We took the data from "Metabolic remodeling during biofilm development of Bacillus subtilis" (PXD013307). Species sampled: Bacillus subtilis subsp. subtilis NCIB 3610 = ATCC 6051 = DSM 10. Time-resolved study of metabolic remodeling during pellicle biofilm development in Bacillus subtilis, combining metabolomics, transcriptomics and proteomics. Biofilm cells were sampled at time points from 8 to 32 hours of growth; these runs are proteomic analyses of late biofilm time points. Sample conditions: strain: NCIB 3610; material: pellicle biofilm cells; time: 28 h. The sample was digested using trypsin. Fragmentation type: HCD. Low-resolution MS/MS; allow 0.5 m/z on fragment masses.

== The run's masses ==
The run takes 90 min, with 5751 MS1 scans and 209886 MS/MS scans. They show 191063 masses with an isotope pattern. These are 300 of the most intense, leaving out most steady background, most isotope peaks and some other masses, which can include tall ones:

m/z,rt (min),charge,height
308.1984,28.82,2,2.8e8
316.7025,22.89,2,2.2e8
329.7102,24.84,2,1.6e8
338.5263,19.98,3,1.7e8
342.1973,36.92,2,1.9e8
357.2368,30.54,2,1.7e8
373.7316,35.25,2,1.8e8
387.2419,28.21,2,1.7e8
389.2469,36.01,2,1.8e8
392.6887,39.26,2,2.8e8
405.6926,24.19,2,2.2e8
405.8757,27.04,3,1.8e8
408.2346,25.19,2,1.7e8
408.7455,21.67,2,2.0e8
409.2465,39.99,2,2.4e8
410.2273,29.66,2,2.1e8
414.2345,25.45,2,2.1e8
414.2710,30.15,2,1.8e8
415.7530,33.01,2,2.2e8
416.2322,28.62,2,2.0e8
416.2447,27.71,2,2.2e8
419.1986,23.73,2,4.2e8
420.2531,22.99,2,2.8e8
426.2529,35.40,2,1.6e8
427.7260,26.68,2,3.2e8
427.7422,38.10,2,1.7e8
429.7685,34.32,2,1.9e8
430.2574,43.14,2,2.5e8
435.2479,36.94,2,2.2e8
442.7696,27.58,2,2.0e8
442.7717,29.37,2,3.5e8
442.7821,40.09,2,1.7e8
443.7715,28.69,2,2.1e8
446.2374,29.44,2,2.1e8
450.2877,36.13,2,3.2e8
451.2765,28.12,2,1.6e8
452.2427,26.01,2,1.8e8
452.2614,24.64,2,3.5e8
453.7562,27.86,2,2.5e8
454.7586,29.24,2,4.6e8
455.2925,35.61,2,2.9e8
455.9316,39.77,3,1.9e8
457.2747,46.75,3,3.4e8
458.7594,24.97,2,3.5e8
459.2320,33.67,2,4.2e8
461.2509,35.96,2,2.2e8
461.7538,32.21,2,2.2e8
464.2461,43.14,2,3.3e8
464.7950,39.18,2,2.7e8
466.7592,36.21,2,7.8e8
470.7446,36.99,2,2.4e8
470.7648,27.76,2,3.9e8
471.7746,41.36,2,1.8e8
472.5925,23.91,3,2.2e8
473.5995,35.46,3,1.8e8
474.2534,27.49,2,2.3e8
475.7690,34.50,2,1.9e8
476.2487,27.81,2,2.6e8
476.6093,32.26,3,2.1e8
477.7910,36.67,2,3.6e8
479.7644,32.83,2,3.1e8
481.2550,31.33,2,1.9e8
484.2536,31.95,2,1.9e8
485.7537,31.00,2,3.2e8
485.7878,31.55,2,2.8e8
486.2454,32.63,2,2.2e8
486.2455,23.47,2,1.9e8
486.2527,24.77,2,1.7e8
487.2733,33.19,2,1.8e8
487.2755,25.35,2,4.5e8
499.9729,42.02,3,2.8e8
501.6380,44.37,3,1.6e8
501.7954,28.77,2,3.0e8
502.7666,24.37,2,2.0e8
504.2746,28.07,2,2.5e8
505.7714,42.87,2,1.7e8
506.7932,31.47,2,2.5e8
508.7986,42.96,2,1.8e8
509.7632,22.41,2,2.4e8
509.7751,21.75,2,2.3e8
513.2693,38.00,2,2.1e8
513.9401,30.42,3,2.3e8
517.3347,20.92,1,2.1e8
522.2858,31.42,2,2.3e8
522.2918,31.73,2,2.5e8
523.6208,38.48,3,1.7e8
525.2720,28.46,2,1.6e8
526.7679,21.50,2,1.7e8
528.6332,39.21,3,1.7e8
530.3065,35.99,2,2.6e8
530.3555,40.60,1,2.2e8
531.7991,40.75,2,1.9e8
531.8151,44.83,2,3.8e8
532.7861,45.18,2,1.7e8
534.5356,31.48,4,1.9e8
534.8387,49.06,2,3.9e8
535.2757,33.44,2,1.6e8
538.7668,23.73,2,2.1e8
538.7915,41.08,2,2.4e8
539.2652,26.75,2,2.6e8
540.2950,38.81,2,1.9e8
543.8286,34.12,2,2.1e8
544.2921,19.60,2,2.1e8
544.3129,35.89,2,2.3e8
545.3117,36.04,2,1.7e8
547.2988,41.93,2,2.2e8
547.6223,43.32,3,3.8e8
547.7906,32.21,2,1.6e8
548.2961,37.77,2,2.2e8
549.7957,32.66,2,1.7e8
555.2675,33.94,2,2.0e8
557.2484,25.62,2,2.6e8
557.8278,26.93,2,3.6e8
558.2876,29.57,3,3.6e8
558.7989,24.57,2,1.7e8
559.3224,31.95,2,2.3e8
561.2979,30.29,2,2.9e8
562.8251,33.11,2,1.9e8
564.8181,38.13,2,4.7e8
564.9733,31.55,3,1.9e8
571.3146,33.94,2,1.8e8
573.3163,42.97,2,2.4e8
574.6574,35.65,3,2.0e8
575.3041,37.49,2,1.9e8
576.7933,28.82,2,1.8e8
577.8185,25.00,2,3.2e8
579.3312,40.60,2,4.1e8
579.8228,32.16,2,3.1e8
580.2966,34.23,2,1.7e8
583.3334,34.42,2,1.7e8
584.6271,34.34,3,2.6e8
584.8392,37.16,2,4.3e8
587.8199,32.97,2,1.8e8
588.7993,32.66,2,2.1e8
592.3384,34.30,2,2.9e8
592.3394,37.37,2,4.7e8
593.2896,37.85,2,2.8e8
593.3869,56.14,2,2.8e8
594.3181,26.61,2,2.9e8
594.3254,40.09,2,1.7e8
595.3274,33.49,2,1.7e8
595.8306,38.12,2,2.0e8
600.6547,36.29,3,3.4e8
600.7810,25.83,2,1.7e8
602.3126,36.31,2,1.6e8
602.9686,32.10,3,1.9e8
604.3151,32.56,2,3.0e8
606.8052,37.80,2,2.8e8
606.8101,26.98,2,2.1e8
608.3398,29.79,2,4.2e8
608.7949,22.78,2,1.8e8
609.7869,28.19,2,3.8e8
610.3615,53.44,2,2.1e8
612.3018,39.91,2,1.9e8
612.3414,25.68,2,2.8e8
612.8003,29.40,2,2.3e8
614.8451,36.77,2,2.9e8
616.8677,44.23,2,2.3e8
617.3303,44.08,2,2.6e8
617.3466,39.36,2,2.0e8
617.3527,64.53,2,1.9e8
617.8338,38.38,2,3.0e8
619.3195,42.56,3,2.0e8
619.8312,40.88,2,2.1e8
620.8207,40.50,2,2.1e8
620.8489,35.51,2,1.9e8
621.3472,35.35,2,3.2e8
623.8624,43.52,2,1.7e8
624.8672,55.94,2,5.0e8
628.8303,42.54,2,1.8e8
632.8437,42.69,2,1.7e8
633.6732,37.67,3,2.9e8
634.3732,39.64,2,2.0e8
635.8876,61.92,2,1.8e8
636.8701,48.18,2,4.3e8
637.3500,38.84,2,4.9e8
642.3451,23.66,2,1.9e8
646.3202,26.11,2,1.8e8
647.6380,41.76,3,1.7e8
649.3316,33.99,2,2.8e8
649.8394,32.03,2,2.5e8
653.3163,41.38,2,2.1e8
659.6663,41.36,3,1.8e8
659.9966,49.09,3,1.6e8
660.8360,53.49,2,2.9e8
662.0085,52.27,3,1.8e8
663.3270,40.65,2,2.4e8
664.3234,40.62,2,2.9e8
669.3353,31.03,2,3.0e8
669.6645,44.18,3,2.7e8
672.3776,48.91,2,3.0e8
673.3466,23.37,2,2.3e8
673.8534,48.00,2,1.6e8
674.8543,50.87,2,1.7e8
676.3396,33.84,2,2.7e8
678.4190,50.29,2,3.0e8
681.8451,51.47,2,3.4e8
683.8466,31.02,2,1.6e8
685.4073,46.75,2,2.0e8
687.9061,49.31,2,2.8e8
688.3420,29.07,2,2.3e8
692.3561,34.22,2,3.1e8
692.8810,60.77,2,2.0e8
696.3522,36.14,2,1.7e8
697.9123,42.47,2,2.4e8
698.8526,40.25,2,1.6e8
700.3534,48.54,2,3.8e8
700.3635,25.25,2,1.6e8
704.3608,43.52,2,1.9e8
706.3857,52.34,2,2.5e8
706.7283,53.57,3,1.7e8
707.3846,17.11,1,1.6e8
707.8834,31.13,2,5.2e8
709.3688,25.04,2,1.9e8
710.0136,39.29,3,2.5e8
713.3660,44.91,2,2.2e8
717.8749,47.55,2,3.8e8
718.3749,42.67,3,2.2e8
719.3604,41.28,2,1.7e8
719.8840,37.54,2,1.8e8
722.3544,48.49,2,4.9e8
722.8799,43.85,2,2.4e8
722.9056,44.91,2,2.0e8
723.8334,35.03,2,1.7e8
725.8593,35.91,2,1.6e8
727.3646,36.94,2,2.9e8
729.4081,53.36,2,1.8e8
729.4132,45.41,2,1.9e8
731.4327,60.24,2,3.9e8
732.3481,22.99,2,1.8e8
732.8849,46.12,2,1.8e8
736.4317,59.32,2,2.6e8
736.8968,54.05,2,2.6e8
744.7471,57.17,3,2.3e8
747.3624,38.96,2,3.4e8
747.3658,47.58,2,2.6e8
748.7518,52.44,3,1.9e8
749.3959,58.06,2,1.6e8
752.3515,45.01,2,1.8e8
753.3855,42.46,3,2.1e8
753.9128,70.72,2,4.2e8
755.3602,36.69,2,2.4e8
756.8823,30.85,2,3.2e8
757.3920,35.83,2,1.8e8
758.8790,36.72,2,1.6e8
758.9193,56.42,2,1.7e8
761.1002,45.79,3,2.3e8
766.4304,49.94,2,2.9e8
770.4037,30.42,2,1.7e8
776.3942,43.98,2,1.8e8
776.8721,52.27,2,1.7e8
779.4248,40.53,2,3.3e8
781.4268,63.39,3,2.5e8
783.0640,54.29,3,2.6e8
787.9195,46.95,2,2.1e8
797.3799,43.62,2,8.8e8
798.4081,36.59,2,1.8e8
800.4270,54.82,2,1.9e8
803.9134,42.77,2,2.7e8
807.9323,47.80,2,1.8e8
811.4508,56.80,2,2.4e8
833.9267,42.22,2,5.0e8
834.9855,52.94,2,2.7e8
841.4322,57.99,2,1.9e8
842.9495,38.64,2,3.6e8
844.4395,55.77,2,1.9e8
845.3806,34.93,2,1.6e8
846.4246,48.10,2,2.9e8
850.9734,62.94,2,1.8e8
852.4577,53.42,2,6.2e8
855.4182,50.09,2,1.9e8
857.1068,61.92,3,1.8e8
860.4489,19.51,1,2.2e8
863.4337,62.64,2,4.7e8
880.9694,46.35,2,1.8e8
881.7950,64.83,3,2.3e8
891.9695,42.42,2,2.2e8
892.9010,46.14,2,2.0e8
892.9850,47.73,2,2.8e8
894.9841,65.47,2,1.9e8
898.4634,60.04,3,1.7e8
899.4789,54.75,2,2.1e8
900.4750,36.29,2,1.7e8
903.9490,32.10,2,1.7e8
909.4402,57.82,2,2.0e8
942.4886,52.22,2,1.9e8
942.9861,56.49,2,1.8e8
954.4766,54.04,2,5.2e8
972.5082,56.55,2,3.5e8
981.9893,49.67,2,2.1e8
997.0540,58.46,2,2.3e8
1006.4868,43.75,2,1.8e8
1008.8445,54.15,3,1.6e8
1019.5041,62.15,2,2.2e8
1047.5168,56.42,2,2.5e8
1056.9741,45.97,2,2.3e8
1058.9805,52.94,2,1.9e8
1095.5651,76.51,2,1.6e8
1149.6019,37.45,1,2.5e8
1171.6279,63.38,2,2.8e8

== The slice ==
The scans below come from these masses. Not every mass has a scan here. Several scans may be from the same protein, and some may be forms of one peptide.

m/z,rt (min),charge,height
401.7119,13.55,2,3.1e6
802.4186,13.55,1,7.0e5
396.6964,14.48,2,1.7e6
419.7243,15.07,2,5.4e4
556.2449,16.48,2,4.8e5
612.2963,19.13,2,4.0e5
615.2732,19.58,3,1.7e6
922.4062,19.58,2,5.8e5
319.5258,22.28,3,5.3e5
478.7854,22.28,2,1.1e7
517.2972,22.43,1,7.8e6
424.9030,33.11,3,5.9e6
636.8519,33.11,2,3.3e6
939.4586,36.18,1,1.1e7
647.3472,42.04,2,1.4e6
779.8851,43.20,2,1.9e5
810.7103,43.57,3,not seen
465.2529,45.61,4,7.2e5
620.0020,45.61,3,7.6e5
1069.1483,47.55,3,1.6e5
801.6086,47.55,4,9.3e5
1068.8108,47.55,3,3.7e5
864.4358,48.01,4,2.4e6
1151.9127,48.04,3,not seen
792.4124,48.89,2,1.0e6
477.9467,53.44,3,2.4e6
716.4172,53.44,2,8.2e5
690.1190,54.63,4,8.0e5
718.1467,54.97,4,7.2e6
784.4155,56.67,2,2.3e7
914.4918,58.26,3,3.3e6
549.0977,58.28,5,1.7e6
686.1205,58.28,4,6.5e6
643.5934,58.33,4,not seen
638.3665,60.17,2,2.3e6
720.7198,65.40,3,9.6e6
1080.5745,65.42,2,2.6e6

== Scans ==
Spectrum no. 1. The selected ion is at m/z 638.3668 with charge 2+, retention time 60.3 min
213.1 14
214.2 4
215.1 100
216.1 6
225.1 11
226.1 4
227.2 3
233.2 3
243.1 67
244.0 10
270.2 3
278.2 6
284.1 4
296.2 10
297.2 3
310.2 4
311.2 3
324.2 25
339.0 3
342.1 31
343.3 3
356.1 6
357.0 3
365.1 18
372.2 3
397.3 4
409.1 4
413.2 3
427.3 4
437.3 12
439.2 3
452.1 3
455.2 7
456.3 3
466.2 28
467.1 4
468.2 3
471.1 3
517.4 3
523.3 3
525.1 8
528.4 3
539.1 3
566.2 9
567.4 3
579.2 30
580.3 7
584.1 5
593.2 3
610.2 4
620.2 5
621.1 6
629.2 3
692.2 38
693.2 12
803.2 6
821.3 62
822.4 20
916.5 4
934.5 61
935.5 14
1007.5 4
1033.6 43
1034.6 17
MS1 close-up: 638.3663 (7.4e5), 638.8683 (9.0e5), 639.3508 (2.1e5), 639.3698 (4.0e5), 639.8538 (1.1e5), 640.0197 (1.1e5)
Matched peaks:
| m/z | ion |
|---|---|
| 278.2 | y2 +MK |
| 365.1 | y3 +S |
| 466.2 | y4 +T |
| 579.2 | y5 +L |
| 692.2 | y6 +I |
| 821.3 | y7 +E |
| 934.5 | y8 +L |
| 1033.6 | y9 +V |
| 243.1 | b2 +EI |
| 342.1 | b3 +V |
| 455.2 | b4 +L |
| 916.5 | y8-H2O |
| 225.1 | b2-H2O |
| 324.2 | b3-H2O |
| 437.3 | b4-H2O |
| 566.2 | b5-H2O |
| 215.1 | a2 |
| 427.3 | a4 |
| 456.3 | b4 13C |
| 467.1 | y4 13C |
| 567.4 | b5-H2O 13C |
| 580.3 | y5 13C |
| 693.2 | y6 13C |
| 822.4 | y7 13C |
| 935.5 | y8 13C |
| 1034.6 | y9 13C |
First choice: EIVLEILTSMK
Confidence: 99%
From: Delta-aminolevulinic acid dehydratase (hemB, P30950)

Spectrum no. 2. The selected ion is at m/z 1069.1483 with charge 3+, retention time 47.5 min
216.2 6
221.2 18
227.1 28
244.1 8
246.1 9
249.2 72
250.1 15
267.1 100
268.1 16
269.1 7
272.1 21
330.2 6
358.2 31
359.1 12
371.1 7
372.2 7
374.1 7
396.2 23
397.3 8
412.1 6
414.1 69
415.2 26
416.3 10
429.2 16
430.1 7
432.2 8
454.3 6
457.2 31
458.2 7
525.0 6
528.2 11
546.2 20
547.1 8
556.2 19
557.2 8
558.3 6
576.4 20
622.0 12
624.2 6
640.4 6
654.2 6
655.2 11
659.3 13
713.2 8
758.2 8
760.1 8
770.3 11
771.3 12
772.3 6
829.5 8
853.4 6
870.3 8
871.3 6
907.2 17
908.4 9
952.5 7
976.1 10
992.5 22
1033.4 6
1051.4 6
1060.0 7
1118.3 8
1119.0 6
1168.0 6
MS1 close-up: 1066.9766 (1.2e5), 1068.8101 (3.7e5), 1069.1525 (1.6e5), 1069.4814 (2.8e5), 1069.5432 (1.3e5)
Matched peaks:
| m/z | ion |
|---|---|
| 246.1 | y2 +VK |
| 576.4 | y5 +C(cam)GL |
| 713.2 | y6 +H |
| 770.3 | y7 +G |
| 907.2 | y8 +H |
| 454.3 | y8²⁺ |
| 1118.3 | y19²⁺ |
| 267.1 | b2 +EH |
| 414.1 | b3 +F |
| 771.3 | b6 +PEM |
| 870.3 | b7 +V |
| 758.2 | b13²⁺ |
| 249.2 | b2-H2O |
| 396.2 | b3-H2O |
| 397.3 | b3-H2O 13C |
| 415.2 | b3 13C |
| 772.3 | b6 13C |
| 908.4 | y8 13C |
First choice: EHFPEMVVVADTC(cam)LC(cam)EYTDHGHC(cam)GLVK as its M+2 isotope
Confidence: 99%
From: Delta-aminolevulinic acid dehydratase (hemB, P30950)

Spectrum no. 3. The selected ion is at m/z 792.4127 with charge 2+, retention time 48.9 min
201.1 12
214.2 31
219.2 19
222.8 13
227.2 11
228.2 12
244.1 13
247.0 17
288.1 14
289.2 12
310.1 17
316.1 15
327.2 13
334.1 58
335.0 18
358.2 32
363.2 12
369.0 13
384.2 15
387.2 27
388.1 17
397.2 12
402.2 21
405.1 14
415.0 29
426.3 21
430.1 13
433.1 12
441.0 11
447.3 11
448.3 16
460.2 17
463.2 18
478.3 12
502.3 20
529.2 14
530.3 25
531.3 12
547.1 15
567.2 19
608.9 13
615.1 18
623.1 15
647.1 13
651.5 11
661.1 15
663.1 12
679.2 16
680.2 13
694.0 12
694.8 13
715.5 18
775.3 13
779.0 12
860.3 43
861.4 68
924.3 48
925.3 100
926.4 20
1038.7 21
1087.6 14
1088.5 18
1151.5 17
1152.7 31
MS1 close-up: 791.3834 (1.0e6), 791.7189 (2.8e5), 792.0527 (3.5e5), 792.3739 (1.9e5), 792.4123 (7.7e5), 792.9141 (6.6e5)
Matched peaks:
| m/z | ion |
|---|---|
| 567.2 | y5 |
| 924.3 | y8 +PIM(ox) |
| 1151.5 | y10 +NI |
| 334.1 | b3 +EGF |
| 433.1 | b4 +V |
| 547.1 | b5 +N |
| 316.1 | b3-H2O |
| 529.2 | b5-H2O |
| 463.2 | y4-NH3 or y8²⁺ |
First choice: EGFVNIPIM(ox)SYAVK
Confidence: 90%
From: Delta-aminolevulinic acid dehydratase (hemB, P30950)

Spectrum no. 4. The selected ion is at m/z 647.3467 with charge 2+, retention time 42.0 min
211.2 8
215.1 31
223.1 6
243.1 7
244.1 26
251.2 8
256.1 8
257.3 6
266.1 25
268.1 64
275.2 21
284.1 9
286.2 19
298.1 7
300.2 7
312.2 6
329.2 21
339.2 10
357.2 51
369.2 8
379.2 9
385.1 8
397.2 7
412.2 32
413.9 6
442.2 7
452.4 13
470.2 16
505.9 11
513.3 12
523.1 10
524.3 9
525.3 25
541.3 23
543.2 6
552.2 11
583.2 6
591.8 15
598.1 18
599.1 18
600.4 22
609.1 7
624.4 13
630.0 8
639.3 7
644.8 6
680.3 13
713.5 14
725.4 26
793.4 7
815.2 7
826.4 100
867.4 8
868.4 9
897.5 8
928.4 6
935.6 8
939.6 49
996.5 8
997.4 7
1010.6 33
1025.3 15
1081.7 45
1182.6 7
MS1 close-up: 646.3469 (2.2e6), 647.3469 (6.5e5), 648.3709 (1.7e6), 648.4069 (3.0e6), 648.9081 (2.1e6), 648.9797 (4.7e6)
Matched peaks:
| m/z | ion |
|---|---|
| 284.1 | y2 +HK |
| 1182.6 | y8 |
| 591.8 | y8²⁺ |
| 268.1 | b2 +(pyro)-QR |
| 897.5 | b6 |
| 1010.6 | b7 +I |
| 505.9 | b7²⁺ |
| 266.1 | y2-H2O |
| 379.2 | y3-H2O |
| 543.2 | y4-NH3 |
| 251.2 | b2-NH3 |
First choice: (pyro)-QRFYRYIHK
Confidence: 35%
From: Uncharacterized protein (SC09_contig8orf00067, A0A0D1I6M7), if the peptide is right

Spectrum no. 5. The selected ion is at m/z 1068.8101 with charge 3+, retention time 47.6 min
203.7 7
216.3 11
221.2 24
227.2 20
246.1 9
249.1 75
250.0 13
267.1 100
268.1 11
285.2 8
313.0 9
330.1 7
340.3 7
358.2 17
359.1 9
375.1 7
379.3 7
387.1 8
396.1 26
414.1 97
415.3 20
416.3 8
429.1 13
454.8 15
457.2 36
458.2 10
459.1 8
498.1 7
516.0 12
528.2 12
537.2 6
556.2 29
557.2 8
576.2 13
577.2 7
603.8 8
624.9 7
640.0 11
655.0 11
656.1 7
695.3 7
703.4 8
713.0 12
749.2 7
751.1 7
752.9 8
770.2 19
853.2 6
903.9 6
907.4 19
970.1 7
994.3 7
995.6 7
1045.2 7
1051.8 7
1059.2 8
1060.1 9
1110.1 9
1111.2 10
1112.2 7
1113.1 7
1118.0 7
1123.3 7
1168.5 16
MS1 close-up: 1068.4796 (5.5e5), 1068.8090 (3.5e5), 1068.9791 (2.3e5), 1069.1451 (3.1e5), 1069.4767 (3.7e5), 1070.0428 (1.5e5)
Matched peaks:
| m/z | ion |
|---|---|
| 246.1 | y2 +VK |
| 576.2 | y5 +C(cam)GL |
| 770.2 | y7 +GH |
| 907.4 | y8 +H |
| 1123.3 | y10 +TD |
| 1118.0 | y19²⁺ |
| 267.1 | b2 +EH |
| 414.1 | b3 +F |
| 640.0 | b5 +PE |
| 695.3 | y6-H2O |
| 249.1 | b2-H2O |
| 396.1 | b3-H2O |
| 749.2 | b13-H2O²⁺ |
| 713.0 | y6 or y18³⁺ |
| 415.3 | b3 13C |
First choice: EHFPEMVVVADTC(cam)LC(cam)EYTDHGHC(cam)GLVK as its M+1 isotope
Confidence: 90%
From: Delta-aminolevulinic acid dehydratase (hemB, P30950)

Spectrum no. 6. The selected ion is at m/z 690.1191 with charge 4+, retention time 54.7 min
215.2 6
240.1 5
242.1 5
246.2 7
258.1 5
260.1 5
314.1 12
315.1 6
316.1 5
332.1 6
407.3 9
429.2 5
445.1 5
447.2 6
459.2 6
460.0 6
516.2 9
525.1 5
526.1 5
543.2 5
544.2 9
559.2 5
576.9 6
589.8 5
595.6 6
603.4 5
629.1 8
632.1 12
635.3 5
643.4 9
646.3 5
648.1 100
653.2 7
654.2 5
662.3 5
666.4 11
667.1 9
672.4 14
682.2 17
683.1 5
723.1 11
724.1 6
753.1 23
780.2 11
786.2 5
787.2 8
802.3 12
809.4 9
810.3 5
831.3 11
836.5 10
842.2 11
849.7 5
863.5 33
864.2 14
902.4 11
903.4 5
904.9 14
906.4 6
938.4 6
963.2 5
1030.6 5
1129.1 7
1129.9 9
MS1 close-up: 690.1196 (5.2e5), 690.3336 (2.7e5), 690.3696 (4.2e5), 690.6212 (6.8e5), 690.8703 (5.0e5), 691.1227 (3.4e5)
Matched peaks:
| m/z | ion |
|---|---|
| 246.2 | y2 +VK |
| 902.4 | y8 |
| 1030.6 | y9 +K |
| 516.2 | y9²⁺ |
| 904.9 | y16²⁺ |
| 682.2 | y18³⁺ +VH |
| 753.1 | y20³⁺ +PD |
| 863.5 | y23³⁺ +PSM(ox) |
| 407.3 | b8²⁺ |
| 544.2 | b10²⁺ +HH |
| 240.1 | a3 |
| 903.4 | y8 13C |
First choice: AVPSM(ox)PDVHHVSLDLLKDEVAELVK
Confidence: 99%
From: Delta-aminolevulinic acid dehydratase (hemB, P30950)

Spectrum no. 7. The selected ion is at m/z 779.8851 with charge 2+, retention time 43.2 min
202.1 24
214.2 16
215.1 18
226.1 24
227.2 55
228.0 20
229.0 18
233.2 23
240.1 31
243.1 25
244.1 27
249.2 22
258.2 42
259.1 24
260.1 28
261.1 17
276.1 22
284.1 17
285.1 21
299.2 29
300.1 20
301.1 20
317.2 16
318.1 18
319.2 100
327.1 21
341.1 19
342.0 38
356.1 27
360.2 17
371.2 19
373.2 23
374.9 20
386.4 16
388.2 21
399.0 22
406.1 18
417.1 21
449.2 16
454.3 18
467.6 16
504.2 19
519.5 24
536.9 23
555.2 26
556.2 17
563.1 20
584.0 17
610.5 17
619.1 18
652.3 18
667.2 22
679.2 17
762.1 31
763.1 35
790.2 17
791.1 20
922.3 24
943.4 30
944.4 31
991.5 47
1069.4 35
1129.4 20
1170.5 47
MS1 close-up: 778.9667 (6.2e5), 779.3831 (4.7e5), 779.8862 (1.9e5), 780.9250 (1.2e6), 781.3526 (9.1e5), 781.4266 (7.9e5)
Matched peaks: nothing assigned
First choice: not identified

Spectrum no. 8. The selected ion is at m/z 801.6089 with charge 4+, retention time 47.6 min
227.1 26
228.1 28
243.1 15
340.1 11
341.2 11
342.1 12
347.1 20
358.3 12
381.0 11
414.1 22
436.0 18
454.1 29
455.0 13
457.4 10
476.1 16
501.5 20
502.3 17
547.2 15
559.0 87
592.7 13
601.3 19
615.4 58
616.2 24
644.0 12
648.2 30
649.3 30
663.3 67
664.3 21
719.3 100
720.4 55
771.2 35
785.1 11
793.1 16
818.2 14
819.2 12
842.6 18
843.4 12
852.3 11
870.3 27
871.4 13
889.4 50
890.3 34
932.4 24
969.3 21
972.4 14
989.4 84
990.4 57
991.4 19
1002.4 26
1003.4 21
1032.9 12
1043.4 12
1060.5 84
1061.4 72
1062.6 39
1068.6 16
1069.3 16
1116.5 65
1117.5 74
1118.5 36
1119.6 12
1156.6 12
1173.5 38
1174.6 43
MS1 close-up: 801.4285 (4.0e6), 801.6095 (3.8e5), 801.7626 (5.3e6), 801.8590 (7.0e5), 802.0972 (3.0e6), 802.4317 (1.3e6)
Matched peaks:
| m/z | ion |
|---|---|
| 644.0 | y11²⁺ |
| 1032.9 | y17²⁺ |
| 414.1 | b3 +EHF |
| 771.2 | b6 +PEM |
| 870.3 | b7 +V |
| 436.0 | b7²⁺ |
| 969.3 | b8 +V |
| 228.1 | y2-H2O |
| 889.4 | y8-H2O |
| 852.3 | b7-H2O |
| 1068.6 | b9 or y18²⁺ |
| 871.4 | b7 13C |
| 890.3 | y8-H2O 13C |
First choice: EHFPEMVVVADTC(cam)LC(cam)EYTDHGHC(cam)GLVK
Confidence: 90%
From: Delta-aminolevulinic acid dehydratase (hemB, P30950)

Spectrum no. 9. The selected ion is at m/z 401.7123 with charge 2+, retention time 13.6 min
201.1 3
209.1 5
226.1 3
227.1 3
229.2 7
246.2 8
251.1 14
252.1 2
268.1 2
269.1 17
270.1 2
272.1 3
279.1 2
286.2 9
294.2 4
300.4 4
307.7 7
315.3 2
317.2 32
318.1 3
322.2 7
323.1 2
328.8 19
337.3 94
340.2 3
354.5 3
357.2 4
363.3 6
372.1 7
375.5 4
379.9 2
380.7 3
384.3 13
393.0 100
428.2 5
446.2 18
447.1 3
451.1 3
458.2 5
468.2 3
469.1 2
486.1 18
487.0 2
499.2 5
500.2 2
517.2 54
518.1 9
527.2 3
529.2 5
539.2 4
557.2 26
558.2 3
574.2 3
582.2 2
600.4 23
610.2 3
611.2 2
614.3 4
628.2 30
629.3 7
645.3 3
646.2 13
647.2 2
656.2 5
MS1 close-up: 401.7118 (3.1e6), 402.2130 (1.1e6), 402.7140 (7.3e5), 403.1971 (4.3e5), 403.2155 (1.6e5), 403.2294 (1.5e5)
Matched peaks:
| m/z | ion |
|---|---|
| 246.2 | y2 +AR |
| 317.2 | y3 +A |
| 446.2 | y4 +E |
| 517.2 | y5 +A |
| 337.3 | y6²⁺ +R |
| 286.2 | b2 +ER |
| 357.2 | b3 +A |
| 486.1 | b4 +E |
| 557.2 | b5 +A |
| 628.2 | b6 +A |
| 428.2 | y4-H2O |
| 499.2 | y5-H2O |
| 269.1 | b2-NH3 |
| 340.2 | b3-NH3 |
| 468.2 | b4-H2O |
| 539.2 | b5-H2O |
| 610.2 | b6-H2O |
| 393.0 | parent-H2O²⁺ |
| 447.1 | y4 13C |
| 487.0 | b4 13C |
| 518.1 | y5 13C |
| 558.2 | b5 13C |
| 629.3 | b6 13C |
First choice: ERAEAAR
Confidence: 95%
From: ATP synthase epsilon chain (atpC, P37812)

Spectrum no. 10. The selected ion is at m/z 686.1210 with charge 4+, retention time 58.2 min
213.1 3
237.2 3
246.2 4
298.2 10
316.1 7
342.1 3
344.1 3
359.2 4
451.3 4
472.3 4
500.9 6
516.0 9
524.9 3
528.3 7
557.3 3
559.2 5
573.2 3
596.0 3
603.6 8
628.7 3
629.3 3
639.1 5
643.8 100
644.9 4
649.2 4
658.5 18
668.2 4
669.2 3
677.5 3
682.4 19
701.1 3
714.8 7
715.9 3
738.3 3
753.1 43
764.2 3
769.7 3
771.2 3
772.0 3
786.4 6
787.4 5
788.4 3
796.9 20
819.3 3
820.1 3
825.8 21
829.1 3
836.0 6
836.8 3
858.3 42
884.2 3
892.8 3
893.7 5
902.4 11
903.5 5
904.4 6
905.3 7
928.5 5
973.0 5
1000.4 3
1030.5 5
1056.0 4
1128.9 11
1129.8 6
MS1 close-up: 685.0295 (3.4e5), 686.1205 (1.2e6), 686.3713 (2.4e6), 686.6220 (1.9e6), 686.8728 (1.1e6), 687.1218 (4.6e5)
Relative to scan 6, this peptide measures about 15.99 Da lighter. Shared peaks include scan 6's y2, y8, y9, y9²⁺, y18³⁺ and y20³⁺. Shifted by that mass, divided by the ion's charge: that scan's y23³⁺ to 858.3.
Matched peaks:
| m/z | ion |
|---|---|
| 246.2 | y2 +VK |
| 359.2 | y3 +L |
| 559.2 | y5 +AE |
| 658.5 | y6 +V |
| 902.4 | y8 +DE |
| 1030.5 | y9 +K |
| 516.0 | y9²⁺ |
| 786.4 | y14²⁺ |
| 836.0 | y15²⁺ +V |
| 904.4 | y16²⁺ +H |
| 973.0 | y17²⁺ +H |
| 682.4 | y18³⁺ +V |
| 1128.9 | y20²⁺ +PD |
| 753.1 | y20³⁺ |
| 796.9 | y21³⁺ +M |
| 825.8 | y22³⁺ +S |
| 858.3 | y23³⁺ +P |
| 903.5 | y8 13C |
First choice: AVPSMPDVHHVSLDLLKDEVAELVK
Confidence: 99%
From: Delta-aminolevulinic acid dehydratase (hemB, P30950)

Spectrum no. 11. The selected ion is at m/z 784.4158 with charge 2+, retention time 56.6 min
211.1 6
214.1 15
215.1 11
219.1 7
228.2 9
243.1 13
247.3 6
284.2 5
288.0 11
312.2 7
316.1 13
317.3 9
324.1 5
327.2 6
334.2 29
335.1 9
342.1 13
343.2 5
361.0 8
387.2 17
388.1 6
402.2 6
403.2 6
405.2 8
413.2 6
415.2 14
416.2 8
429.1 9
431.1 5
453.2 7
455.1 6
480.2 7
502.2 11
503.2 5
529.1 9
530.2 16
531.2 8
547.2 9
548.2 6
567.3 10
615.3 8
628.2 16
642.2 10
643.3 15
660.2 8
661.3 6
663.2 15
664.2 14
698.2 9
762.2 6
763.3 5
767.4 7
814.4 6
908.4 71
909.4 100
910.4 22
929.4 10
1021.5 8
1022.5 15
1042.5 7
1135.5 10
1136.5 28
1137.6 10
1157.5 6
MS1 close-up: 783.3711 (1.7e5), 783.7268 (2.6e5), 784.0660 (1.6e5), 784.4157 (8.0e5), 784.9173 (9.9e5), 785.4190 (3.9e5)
Relative to scan 3, the neutral mass is about 15.99 Da lighter. Recurring here: that scan's b3, b5 and y5. Shifted by that mass: that scan's y8 to 908.4, y10 to 1135.5.
Matched peaks:
| m/z | ion |
|---|---|
| 480.2 | y4 |
| 567.3 | y5 +S |
| 698.2 | y6 +M |
| 908.4 | y8 +PI |
| 1021.5 | y9 +I |
| 1135.5 | y10 +N |
| 334.2 | b3 +EGF |
| 547.2 | b5 +VN |
| 660.2 | b6 +I |
| 228.2 | y2-H2O |
| 316.1 | b3-H2O |
| 415.2 | b4-H2O |
| 529.1 | b5-H2O |
| 530.2 | b5-NH3 |
| 642.2 | b6-H2O |
| 643.3 | b6-NH3 |
| 405.2 | a4 |
First choice: EGFVNIPIMSYAVK
Confidence: 99%
From: Delta-aminolevulinic acid dehydratase (hemB, P30950)

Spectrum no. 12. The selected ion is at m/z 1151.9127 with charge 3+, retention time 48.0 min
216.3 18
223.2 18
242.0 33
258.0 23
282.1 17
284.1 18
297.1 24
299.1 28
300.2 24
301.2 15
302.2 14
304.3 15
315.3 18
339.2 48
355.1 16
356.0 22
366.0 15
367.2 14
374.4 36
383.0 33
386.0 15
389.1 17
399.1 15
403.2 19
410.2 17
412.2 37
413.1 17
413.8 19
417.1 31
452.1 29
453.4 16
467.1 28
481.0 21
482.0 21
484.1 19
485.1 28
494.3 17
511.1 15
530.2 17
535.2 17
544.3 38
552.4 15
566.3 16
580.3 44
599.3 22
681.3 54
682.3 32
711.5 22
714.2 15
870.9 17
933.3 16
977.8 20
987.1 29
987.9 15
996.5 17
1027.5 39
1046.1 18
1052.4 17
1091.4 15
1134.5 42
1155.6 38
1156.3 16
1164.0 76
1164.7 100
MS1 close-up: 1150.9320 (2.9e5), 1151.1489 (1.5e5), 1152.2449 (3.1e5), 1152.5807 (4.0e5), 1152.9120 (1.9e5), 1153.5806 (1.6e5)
Matched peaks:
| m/z | ion |
|---|---|
| 374.4 | y3 +VQK |
| 544.3 | y5 +GI |
| 681.3 | y6 +H |
| 933.3 | y8 +HD |
| 1164.0 | y20²⁺ |
| 284.1 | b3 +LGI |
| 412.2 | b4 +Q |
| 711.5 | b7 +SVI |
| 1027.5 | b28³⁺ |
| 580.3 | b6-H2O |
First choice: LGIQSVIVFGIPEEKDDC(cam)GTQAYHDHGIVQK
Confidence: 90%
From: Delta-aminolevulinic acid dehydratase (hemB, P30950)

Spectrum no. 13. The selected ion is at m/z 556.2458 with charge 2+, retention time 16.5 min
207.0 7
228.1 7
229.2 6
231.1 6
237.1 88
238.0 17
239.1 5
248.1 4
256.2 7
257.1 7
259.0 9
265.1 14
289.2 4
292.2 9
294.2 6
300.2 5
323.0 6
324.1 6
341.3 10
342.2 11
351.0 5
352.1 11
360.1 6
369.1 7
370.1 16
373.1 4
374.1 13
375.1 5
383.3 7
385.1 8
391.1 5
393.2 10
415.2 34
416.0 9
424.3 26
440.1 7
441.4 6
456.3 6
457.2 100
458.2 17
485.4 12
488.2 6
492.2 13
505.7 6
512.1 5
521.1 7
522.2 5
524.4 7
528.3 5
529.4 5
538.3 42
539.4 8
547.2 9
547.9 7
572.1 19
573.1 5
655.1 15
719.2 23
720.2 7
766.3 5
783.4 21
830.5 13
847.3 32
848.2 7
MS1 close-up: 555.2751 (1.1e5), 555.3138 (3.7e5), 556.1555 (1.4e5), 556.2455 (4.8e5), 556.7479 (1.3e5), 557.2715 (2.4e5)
Matched peaks:
| m/z | ion |
|---|---|
| 289.2 | y2 +NR |
| 360.1 | y3 +A |
| 457.2 | y4 +P |
| 572.1 | y5 +D |
| 719.2 | y6 +M(ox) |
| 847.3 | y7 +Q |
| 424.3 | y7²⁺ |
| 265.1 | b2 +TY |
| 393.2 | b3 +Q |
| 655.1 | b5 +M(ox)D |
| 342.2 | y3-H2O |
| 440.1 | y4-NH3 |
| 415.2 | y7-H2O²⁺ |
| 237.1 | a2 |
| 547.2 | parent-H2O²⁺ |
| 458.2 | y4 13C |
| 573.1 | y5 13C |
| 720.2 | y6 13C |
| 848.2 | y7 13C |
First choice: TYQM(ox)DPANR
Confidence: 99%
From: Delta-aminolevulinic acid dehydratase (hemB, P30950)

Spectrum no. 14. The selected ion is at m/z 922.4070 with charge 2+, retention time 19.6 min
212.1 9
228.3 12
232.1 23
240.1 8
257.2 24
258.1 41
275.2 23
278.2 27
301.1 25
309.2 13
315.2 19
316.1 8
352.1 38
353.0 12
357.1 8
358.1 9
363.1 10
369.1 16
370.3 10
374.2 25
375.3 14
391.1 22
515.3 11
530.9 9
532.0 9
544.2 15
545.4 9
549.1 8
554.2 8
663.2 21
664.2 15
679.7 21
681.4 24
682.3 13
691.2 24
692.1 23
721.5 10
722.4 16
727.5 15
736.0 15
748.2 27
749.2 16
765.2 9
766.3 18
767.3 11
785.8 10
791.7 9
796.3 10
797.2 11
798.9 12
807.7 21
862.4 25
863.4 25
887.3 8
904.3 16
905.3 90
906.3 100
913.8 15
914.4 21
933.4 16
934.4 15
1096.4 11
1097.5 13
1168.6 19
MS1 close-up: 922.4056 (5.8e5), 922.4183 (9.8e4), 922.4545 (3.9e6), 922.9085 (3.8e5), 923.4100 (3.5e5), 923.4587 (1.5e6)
Against scan 12, this peptide measures about 1609.92 Da lighter. Recurring here: that scan's y3, y5, y6 and y8.
Matched peaks:
| m/z | ion |
|---|---|
| 275.2 | y2 +QK |
| 374.2 | y3 +V |
| 544.2 | y5 +GI |
| 681.4 | y6 +H |
| 796.3 | y7 +D |
| 933.4 | y8 +H |
| 1096.4 | y9 +Y |
| 727.5 | y13²⁺ |
| 391.1 | b3 +DDC(cam) |
| 549.1 | b5 +GT |
| 748.2 | b7 +QA |
| 257.2 | y2-H2O |
| 258.1 | y2-NH3 |
| 357.1 | y3-NH3 |
| 363.1 | a3 |
| 682.3 | y6 13C |
| 749.2 | b7 13C |
First choice: DDC(cam)GTQAYHDHGIVQK
Confidence: 99%
From: Delta-aminolevulinic acid dehydratase (hemB, P30950)

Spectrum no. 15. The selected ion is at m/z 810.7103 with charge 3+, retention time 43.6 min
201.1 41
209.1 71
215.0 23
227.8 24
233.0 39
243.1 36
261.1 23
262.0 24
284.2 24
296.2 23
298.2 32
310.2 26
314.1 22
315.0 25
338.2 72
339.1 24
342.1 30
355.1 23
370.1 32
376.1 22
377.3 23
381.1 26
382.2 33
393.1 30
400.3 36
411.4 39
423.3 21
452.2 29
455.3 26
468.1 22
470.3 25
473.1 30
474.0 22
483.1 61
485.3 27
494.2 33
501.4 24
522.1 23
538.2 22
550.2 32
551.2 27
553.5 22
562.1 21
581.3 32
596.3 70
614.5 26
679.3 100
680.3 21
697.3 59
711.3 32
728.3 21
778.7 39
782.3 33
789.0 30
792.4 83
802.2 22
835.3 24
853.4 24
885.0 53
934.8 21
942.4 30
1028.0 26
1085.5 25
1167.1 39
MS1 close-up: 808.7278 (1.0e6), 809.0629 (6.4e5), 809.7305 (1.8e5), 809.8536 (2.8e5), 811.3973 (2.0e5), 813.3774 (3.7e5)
Matched peaks: nothing assigned
First choice: unknown

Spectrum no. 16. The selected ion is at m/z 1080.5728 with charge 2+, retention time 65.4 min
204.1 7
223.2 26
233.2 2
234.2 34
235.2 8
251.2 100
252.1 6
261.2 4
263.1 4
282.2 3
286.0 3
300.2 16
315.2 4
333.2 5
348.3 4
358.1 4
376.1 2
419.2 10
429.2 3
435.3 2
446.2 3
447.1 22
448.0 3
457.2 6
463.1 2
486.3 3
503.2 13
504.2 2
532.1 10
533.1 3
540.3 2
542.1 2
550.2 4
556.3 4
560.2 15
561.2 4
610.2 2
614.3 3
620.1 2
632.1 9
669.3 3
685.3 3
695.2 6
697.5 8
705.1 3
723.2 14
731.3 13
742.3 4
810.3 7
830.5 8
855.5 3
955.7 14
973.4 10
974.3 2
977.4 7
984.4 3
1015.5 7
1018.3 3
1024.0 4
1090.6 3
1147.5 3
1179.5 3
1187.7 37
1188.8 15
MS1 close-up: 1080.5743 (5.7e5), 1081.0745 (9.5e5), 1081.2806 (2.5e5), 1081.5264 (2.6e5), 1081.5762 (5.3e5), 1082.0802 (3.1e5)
Matched peaks:
| m/z | ion |
|---|---|
| 204.1 | y2 +GK |
| 333.2 | y3 +E |
| 446.2 | y4 +L |
| 503.2 | y5 +G |
| 632.1 | y6 +E |
| 731.3 | y7 +V |
| 830.5 | y8 +V |
| 977.4 | y9 +F |
| 1090.6 | y10 +I |
| 1187.7 | y11 +P |
| 955.7 | y17²⁺ |
| 1024.0 | y18²⁺ +H |
| 251.2 | b2 +LH |
| 348.3 | b3 +P |
| 435.3 | b4 +S |
| 550.2 | b5 +D |
| 697.5 | b6 +F |
| 810.3 | b7 +I |
| 973.4 | b8 +Y |
| 315.2 | y3-H2O |
| 429.2 | y4-NH3 |
| 486.3 | y5-NH3 |
| 614.3 | y6-H2O |
| 233.2 | b2-H2O |
| 532.1 | b5-H2O |
| 223.2 | a2 |
| 669.3 | a6 |
| 504.2 | y5 13C |
| 533.1 | b5-H2O 13C |
| 974.3 | b8 13C |
| 1188.8 | y11 13C |
First choice: LHPSDFIYPIFVVEGLEGK
Confidence: 99%
From: Delta-aminolevulinic acid dehydratase (hemB, P30950)

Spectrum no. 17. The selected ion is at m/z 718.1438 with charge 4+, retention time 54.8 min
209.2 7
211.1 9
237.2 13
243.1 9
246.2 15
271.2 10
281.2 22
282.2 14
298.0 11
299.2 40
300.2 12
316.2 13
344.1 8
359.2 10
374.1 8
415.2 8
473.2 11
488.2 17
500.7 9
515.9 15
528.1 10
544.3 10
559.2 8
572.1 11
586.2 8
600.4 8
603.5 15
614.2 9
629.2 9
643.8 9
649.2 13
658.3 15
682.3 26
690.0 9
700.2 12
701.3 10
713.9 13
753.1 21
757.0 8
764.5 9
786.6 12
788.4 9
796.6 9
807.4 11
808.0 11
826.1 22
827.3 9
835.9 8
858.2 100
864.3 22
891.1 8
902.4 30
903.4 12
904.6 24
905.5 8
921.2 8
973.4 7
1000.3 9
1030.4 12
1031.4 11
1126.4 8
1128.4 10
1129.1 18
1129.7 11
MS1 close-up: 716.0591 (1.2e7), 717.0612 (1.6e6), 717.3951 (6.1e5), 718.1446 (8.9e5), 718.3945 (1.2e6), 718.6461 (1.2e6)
Compared with scan 10, this peptide measures about 128.09 Da heavier. The peaks in common include scan 10's y14²⁺, y15²⁺, y16²⁺, y17²⁺, y18³⁺, y20²⁺, y21³⁺ and y23³⁺.
Matched peaks:
| m/z | ion |
|---|---|
| 246.2 | y2 +VK |
| 359.2 | y3 +L |
| 488.2 | y4 +E |
| 559.2 | y5 +A |
| 658.3 | y6 +V |
| 902.4 | y8 +DE |
| 1030.4 | y9 +K |
| 515.9 | y9²⁺ |
| 786.6 | y14²⁺ |
| 835.9 | y15²⁺ +V |
| 904.6 | y16²⁺ +H |
| 603.5 | y16³⁺ |
| 973.4 | y17²⁺ +H |
| 682.3 | y18³⁺ +V |
| 1129.1 | y20²⁺ +PD |
| 796.6 | y21³⁺ +M |
| 858.2 | y23³⁺ +PS |
| 891.1 | y24³⁺ +V |
| 299.2 | b3 +KAV |
| 614.2 | b6 +PSM |
| 600.4 | b11²⁺ |
| 807.4 | b15²⁺ |
| 864.3 | b16²⁺ +L |
| 281.2 | b3-H2O |
| 271.2 | a3 |
| 903.4 | y8 13C |
First choice: KAVPSMPDVHHVSLDLLKDEVAELVK
Confidence: 99%
From: Delta-aminolevulinic acid dehydratase (hemB, P30950)

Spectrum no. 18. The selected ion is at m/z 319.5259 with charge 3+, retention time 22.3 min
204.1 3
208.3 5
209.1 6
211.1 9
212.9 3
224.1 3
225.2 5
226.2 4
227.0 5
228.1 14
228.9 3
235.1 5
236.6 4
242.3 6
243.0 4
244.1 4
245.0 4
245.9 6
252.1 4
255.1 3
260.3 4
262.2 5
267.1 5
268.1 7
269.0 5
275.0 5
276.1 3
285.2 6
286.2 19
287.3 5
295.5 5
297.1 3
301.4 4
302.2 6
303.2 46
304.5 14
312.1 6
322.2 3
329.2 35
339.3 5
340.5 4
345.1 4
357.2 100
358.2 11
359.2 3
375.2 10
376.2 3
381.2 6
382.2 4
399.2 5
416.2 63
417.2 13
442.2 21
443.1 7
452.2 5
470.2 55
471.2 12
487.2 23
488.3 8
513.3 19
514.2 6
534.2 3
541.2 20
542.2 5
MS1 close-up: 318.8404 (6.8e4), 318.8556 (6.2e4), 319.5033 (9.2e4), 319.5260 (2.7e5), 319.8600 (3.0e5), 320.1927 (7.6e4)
Matched peaks:
| m/z | ion |
|---|---|
| 303.2 | y2 +QR |
| 416.2 | y3 +L |
| 487.2 | y4 +A |
| 228.1 | b2 +RA |
| 357.2 | b3 +E |
| 470.2 | b4 +L |
| 541.2 | b5 +A |
| 286.2 | y2-NH3 |
| 211.1 | b2-NH3 |
| 329.2 | a3 |
| 358.2 | b3 13C |
| 417.2 | y3 13C |
| 471.2 | b4 13C |
| 488.3 | y4 13C |
| 542.2 | b5 13C |
First choice: RAELALQR
Confidence: 99%
From: ATP synthase epsilon chain (atpC, P37812)

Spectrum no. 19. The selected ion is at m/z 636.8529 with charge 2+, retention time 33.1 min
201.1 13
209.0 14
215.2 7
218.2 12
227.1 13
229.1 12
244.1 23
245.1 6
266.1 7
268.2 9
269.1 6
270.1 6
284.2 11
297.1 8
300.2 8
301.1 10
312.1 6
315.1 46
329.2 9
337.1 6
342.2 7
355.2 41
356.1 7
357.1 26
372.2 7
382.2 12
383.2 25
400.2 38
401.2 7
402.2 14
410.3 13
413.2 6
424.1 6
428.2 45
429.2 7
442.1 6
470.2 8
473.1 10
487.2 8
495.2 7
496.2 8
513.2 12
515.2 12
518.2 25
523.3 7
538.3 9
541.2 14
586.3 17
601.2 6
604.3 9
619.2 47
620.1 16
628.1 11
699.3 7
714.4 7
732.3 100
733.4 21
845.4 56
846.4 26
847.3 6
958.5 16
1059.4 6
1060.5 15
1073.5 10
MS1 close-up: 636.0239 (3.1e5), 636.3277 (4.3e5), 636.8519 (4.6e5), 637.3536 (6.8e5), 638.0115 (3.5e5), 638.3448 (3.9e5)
Matched peaks:
| m/z | ion |
|---|---|
| 218.2 | y2 +AK |
| 355.2 | y3 +H |
| 518.2 | y4 +Y |
| 619.2 | y5 +T |
| 732.3 | y6 +I |
| 845.4 | y7 +I |
| 958.5 | y8 +L |
| 1073.5 | y9 +D |
| 315.1 | b4 |
| 428.2 | b5 +L |
| 541.2 | b6 +I |
| 201.1 | y2-NH3 |
| 337.1 | y3-H2O |
| 714.4 | y6-H2O |
| 297.1 | b4-H2O |
| 523.3 | b6-H2O |
| 400.2 | a5 |
| 356.1 | y3 13C |
| 429.2 | b5 13C |
| 620.1 | y5 13C |
| 733.4 | y6 13C |
| 846.4 | y7 13C |
First choice: AGADLIITYHAK
Confidence: 99%
From: Delta-aminolevulinic acid dehydratase (hemB, P30950)

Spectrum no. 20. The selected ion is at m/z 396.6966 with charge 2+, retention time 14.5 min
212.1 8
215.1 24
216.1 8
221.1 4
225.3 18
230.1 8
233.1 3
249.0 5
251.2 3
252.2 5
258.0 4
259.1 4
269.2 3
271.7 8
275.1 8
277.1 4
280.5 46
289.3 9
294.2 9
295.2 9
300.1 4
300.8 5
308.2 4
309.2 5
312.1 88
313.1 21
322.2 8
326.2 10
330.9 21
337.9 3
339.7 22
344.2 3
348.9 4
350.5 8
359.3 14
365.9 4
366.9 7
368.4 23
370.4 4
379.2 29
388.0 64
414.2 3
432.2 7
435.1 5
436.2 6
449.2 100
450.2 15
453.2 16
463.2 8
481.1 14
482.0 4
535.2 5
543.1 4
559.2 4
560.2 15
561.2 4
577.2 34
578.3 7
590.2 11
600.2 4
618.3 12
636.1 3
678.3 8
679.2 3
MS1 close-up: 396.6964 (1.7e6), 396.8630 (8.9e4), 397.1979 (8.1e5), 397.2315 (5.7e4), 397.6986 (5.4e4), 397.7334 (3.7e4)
Matched peaks: nothing assigned
First choice: unidentified

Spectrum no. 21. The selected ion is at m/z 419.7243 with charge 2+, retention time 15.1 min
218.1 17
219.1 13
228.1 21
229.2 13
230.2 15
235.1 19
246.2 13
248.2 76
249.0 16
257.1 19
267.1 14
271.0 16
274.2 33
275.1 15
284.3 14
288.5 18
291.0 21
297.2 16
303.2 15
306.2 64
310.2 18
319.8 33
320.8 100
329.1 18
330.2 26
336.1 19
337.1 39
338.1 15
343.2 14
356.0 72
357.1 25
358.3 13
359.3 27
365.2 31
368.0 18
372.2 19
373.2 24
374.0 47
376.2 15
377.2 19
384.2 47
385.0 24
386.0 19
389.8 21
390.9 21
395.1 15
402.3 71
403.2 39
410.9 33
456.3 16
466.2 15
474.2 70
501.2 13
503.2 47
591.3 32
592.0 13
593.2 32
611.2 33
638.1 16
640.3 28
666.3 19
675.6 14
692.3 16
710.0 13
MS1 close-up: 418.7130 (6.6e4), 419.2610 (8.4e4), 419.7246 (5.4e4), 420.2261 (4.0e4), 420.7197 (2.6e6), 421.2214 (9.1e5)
Matched peaks:
| m/z | ion |
|---|---|
| 248.2 | y2 +TK |
| 377.2 | y3 +E |
| 474.2 | y4 +P |
| 611.2 | y5 +H |
| 306.2 | y5²⁺ |
| 384.2 | y7²⁺ +GV |
| 228.1 | b3 +AGV |
| 365.2 | b4 +H |
| 591.3 | b6 +PE |
| 692.3 | b7 +T |
| 456.3 | y4-H2O |
| 410.9 | parent-H2O²⁺ |
First choice: AGVHPETK
Confidence: 99%
From: Formamidopyrimidine-DNA glycosylase (mutM, O34403)

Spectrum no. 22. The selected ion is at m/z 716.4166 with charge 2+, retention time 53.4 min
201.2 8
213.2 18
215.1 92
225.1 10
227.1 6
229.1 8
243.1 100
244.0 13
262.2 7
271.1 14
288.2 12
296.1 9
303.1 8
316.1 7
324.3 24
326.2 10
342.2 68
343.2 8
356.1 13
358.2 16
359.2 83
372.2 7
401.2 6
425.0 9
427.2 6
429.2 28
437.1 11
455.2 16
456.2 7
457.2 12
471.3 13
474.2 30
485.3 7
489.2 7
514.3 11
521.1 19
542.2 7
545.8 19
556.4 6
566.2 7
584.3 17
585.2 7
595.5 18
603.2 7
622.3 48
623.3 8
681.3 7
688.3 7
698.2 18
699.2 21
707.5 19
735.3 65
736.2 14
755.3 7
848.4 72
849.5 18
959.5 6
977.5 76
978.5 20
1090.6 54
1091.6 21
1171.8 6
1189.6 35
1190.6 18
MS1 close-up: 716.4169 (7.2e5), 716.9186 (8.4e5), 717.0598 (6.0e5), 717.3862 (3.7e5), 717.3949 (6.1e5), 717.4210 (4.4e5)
Relative to scan 1, this peptide measures about 156.10 Da heavier. The peaks in common include that scan's b2, b3 and b4. Shifted by that mass: scan 1's y3 to 521.1 (y4 here), y4 to 622.3 (y5 here), y5 to 735.3 (y6 here), y6 to 848.4 (y7 here), y7 to 977.5 (y8 here).
Matched peaks:
| m/z | ion |
|---|---|
| 303.1 | y2 +KR |
| 521.1 | y4 +SM |
| 622.3 | y5 +T |
| 735.3 | y6 +L |
| 848.4 | y7 +I |
| 425.0 | y7²⁺ |
| 977.5 | y8 +E |
| 489.2 | y8²⁺ |
| 1090.6 | y9 +L |
| 545.8 | y9²⁺ |
| 1189.6 | y10 +V |
| 595.5 | y10²⁺ |
| 243.1 | b2 +EI |
| 342.2 | b3 +V |
| 455.2 | b4 +L |
| 584.3 | b5 +E |
| 959.5 | y8-H2O |
| 225.1 | b2-H2O |
| 324.3 | b3-H2O |
| 566.2 | b5-H2O |
| 215.1 | a2 |
| 427.2 | a4 |
| 556.4 | a5 |
| 707.5 | parent-H2O²⁺ |
| 585.2 | b5 13C |
| 623.3 | y5 13C |
| 736.2 | y6 13C |
| 849.5 | y7 13C |
| 978.5 | y8 13C |
| 1091.6 | y9 13C |
| 1190.6 | y10 13C |
First choice: EIVLEILTSMKR
Confidence: 99%
From: Delta-aminolevulinic acid dehydratase (hemB, P30950)

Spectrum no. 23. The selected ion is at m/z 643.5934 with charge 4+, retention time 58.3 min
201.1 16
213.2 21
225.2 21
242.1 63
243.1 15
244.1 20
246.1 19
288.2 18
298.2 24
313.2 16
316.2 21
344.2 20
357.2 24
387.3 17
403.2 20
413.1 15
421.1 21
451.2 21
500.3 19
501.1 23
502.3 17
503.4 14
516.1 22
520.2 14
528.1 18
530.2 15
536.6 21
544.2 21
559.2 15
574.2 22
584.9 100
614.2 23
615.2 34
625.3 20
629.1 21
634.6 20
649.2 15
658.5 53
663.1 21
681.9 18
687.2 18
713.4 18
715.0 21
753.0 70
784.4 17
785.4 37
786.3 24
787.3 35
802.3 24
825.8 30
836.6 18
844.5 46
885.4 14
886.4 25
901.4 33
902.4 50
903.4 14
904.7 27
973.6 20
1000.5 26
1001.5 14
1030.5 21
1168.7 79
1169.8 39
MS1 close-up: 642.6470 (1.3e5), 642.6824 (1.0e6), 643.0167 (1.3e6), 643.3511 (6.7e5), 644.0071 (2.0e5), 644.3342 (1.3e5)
Relative to scan 10, the neutral mass is about 170.11 Da lighter. The peaks in common include scan 10's y2, y5, y8, y9, y9²⁺, y16²⁺, y20³⁺ and y22³⁺.
Matched peaks:
| m/z | ion |
|---|---|
| 246.1 | y2 +VK |
| 559.2 | y5 +AEL |
| 787.3 | y7 +EV |
| 902.4 | y8 +D |
| 1030.5 | y9 +K |
| 516.1 | y9²⁺ |
| 629.1 | y11²⁺ +LL |
| 904.7 | y16²⁺ |
| 753.0 | y20³⁺ |
| 825.8 | y22³⁺ +SM |
| 316.2 | b3 +PSM |
| 413.1 | b4 +P |
| 528.1 | b5 +D |
| 901.4 | b8 +VHH |
| 451.2 | b8²⁺ |
| 1000.5 | b9 +V |
| 544.2 | b10²⁺ +S |
| 715.0 | b13²⁺ +LDL |
| 298.2 | b3-H2O |
| 288.2 | a3 |
| 649.2 | y17³⁺ or b12-H2O²⁺ |
| 658.5 | y6 or b12²⁺ |
| 903.4 | y8 13C |
| 1001.5 | b9 13C |
First choice: PSMPDVHHVSLDLLKDEVAELVK
Confidence: 99%
From: Delta-aminolevulinic acid dehydratase (hemB, P30950)

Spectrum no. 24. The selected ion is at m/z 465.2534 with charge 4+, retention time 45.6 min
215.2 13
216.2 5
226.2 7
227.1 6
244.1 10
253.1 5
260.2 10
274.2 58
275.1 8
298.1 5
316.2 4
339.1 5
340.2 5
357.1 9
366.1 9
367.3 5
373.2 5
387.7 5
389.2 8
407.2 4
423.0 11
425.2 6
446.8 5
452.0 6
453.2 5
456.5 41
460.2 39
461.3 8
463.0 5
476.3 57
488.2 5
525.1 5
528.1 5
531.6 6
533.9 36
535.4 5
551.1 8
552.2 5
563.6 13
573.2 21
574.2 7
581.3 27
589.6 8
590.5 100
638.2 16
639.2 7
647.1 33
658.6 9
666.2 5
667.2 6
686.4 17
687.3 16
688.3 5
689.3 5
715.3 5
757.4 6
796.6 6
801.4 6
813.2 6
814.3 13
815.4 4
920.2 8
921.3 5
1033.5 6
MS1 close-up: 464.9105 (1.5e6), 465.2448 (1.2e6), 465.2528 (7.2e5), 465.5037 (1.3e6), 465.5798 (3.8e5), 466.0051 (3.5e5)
Compared with scan 10, the neutral mass is about 883.47 Da lighter. Shifted by that mass, divided by the ion's charge: scan 10's y16²⁺ to 463.0 (y8²⁺ here), y17²⁺ to 531.6 (y9²⁺ here), y23³⁺ to 563.6 (y15³⁺ here).
Matched peaks:
| m/z | ion |
|---|---|
| 260.2 | y2 +LK |
| 373.2 | y3 +L |
| 488.2 | y4 +D |
| 463.0 | y8²⁺ |
| 531.6 | y9²⁺ +H |
| 581.3 | y10²⁺ +V |
| 638.2 | y11²⁺ +D |
| 563.6 | y15³⁺ |
| 533.9 | b15³⁺ |
First choice: AVPSMPDVHHVSLDLLK
Confidence: 90%
From: Delta-aminolevulinic acid dehydratase (hemB, P30950)

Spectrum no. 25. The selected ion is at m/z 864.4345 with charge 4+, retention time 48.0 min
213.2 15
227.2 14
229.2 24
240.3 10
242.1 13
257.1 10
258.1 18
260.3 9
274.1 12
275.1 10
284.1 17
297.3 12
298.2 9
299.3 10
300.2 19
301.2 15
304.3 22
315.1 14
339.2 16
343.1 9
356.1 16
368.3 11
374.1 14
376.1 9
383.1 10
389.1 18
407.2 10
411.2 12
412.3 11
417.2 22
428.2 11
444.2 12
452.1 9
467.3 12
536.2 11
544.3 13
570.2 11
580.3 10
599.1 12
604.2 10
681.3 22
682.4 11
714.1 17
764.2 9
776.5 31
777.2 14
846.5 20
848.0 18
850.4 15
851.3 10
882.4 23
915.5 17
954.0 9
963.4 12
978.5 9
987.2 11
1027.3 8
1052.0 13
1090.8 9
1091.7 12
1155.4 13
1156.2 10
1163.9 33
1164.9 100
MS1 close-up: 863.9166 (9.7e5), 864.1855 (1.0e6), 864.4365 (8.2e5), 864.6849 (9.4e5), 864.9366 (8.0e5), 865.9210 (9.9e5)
Matched peaks:
| m/z | ion |
|---|---|
| 374.1 | y3 +VQK |
| 544.3 | y5 +GI |
| 681.3 | y6 +H |
| 467.3 | y8²⁺ +HD |
| 1163.9 | y20²⁺ |
| 776.5 | y20³⁺ |
| 284.1 | b3 +LGI |
| 257.1 | y2-H2O |
| 580.3 | b6-H2O |
| 682.4 | y6 13C |
First choice: LGIQSVIVFGIPEEKDDC(cam)GTQAYHDHGIVQK as its M+1 isotope
Confidence: 85%
Other possibilities: LGIQSVIVFGIPEEKDDC(cam)GTQ(deam)AYHDHGIVQK, probability 5%
From: Delta-aminolevulinic acid dehydratase (hemB, P30950)

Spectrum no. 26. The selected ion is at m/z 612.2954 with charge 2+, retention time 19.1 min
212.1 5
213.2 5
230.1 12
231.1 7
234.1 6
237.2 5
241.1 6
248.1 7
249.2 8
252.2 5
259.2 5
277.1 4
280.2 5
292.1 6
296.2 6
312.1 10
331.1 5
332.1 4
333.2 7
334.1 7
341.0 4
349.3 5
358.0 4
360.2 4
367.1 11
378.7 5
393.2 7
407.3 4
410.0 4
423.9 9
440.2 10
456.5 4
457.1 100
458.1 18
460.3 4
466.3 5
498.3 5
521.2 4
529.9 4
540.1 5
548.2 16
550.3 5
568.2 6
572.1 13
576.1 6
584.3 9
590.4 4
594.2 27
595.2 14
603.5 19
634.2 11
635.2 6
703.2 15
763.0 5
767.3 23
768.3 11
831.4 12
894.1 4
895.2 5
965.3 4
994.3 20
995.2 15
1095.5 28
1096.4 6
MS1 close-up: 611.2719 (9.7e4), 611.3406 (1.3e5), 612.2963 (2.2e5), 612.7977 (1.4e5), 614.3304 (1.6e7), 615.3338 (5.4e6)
Against scan 13, the neutral mass is about 112.10 Da heavier. The peaks in common include that scan's y3, y4 and y5. Moved by the same mass: that scan's b5 to 767.3 (b6 here), y6 to 831.4 (y7 here).
Matched peaks:
| m/z | ion |
|---|---|
| 360.2 | y3 +ANR |
| 457.1 | y4 +P |
| 572.1 | y5 +D |
| 703.2 | y6 +M |
| 831.4 | y7 +Q |
| 994.3 | y8 +Y |
| 1095.5 | y9 +T |
| 548.2 | y9²⁺ |
| 230.1 | b2 +KT |
| 393.2 | b3 +Y |
| 521.2 | b4 +Q |
| 767.3 | b6 +MD |
| 440.2 | y4-NH3 |
| 212.1 | b2-H2O |
| 213.2 | b2-NH3 |
| 634.2 | b5-H2O |
| 603.5 | parent-H2O²⁺ |
| 458.1 | y4 13C |
| 768.3 | b6 13C |
| 995.2 | y8 13C |
| 1096.4 | y9 13C |
First choice: KTYQMDPANR
Confidence: 99%
From: Delta-aminolevulinic acid dehydratase (hemB, P30950)

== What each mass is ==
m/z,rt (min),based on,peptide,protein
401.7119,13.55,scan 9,ERAEAAR,atpC
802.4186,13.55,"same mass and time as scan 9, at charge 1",ERAEAAR,atpC
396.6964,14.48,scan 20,unknown,-
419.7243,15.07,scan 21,AGVHPETK,mutM
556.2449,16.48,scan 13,TYQM(ox)DPANR,hemB
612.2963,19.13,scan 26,KTYQMDPANR,hemB
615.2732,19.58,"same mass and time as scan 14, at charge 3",DDC(cam)GTQAYHDHGIVQK,hemB
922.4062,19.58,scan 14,DDC(cam)GTQAYHDHGIVQK,hemB
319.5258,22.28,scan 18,RAELALQR,atpC
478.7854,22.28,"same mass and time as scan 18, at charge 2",RAELALQR,atpC
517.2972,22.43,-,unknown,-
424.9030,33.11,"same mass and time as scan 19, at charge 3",AGADLIITYHAK,hemB
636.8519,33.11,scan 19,AGADLIITYHAK,hemB
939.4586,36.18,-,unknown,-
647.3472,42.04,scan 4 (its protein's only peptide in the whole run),(pyro)-QRFYRYIHK (only a guess),"Uncharacterized protein (A0A0D1I6M7), if the peptide is right (rests on one peptide)"
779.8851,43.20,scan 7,unknown,-
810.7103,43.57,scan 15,unknown,-
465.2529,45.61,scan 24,AVPSMPDVHHVSLDLLK,hemB
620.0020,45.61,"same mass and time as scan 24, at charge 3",AVPSMPDVHHVSLDLLK,hemB
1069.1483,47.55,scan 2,EHFPEMVVVADTC(cam)LC(cam)EYTDHGHC(cam)GLVK as its M+2 isotope,hemB
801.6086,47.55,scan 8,EHFPEMVVVADTC(cam)LC(cam)EYTDHGHC(cam)GLVK,hemB
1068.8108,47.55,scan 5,EHFPEMVVVADTC(cam)LC(cam)EYTDHGHC(cam)GLVK as its M+1 isotope,hemB
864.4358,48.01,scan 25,LGIQSVIVFGIPEEKDDC(cam)GTQAYHDHGIVQK as its M+1 isotope,hemB
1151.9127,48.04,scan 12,LGIQSVIVFGIPEEKDDC(cam)GTQAYHDHGIVQK,hemB
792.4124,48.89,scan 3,EGFVNIPIM(ox)SYAVK,hemB
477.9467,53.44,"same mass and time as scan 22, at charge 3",EIVLEILTSMKR,hemB
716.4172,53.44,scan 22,EIVLEILTSMKR,hemB
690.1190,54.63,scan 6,AVPSM(ox)PDVHHVSLDLLKDEVAELVK,hemB
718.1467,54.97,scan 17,KAVPSMPDVHHVSLDLLKDEVAELVK,hemB
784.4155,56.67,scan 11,EGFVNIPIMSYAVK,hemB
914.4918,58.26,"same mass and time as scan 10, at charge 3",AVPSMPDVHHVSLDLLKDEVAELVK,hemB
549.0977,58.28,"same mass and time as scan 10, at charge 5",AVPSMPDVHHVSLDLLKDEVAELVK,hemB
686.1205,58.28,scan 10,AVPSMPDVHHVSLDLLKDEVAELVK,hemB
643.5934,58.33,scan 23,PSMPDVHHVSLDLLKDEVAELVK,hemB
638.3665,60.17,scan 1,EIVLEILTSMK,hemB
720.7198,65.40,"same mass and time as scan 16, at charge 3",LHPSDFIYPIFVVEGLEGK,hemB
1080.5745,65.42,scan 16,LHPSDFIYPIFVVEGLEGK,hemB

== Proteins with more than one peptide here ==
- Scans 1, 2, 3, 5, 6, 8, 10, 11, 12, 13, 14, 16, 17, 19, 22, 23, 24, 25 and 26: 14 peptides of Delta-aminolevulinic acid dehydratase (hemB, P30950). These scans cover residues 26-101, 108-134, 182-195, 218-227 and 293-316 of its 324 residues.
- Scans 9 and 18: 2 peptides of ATP synthase epsilon chain (atpC, P37812). These scans cover residues 91-97 and 115-122 of its 132 residues.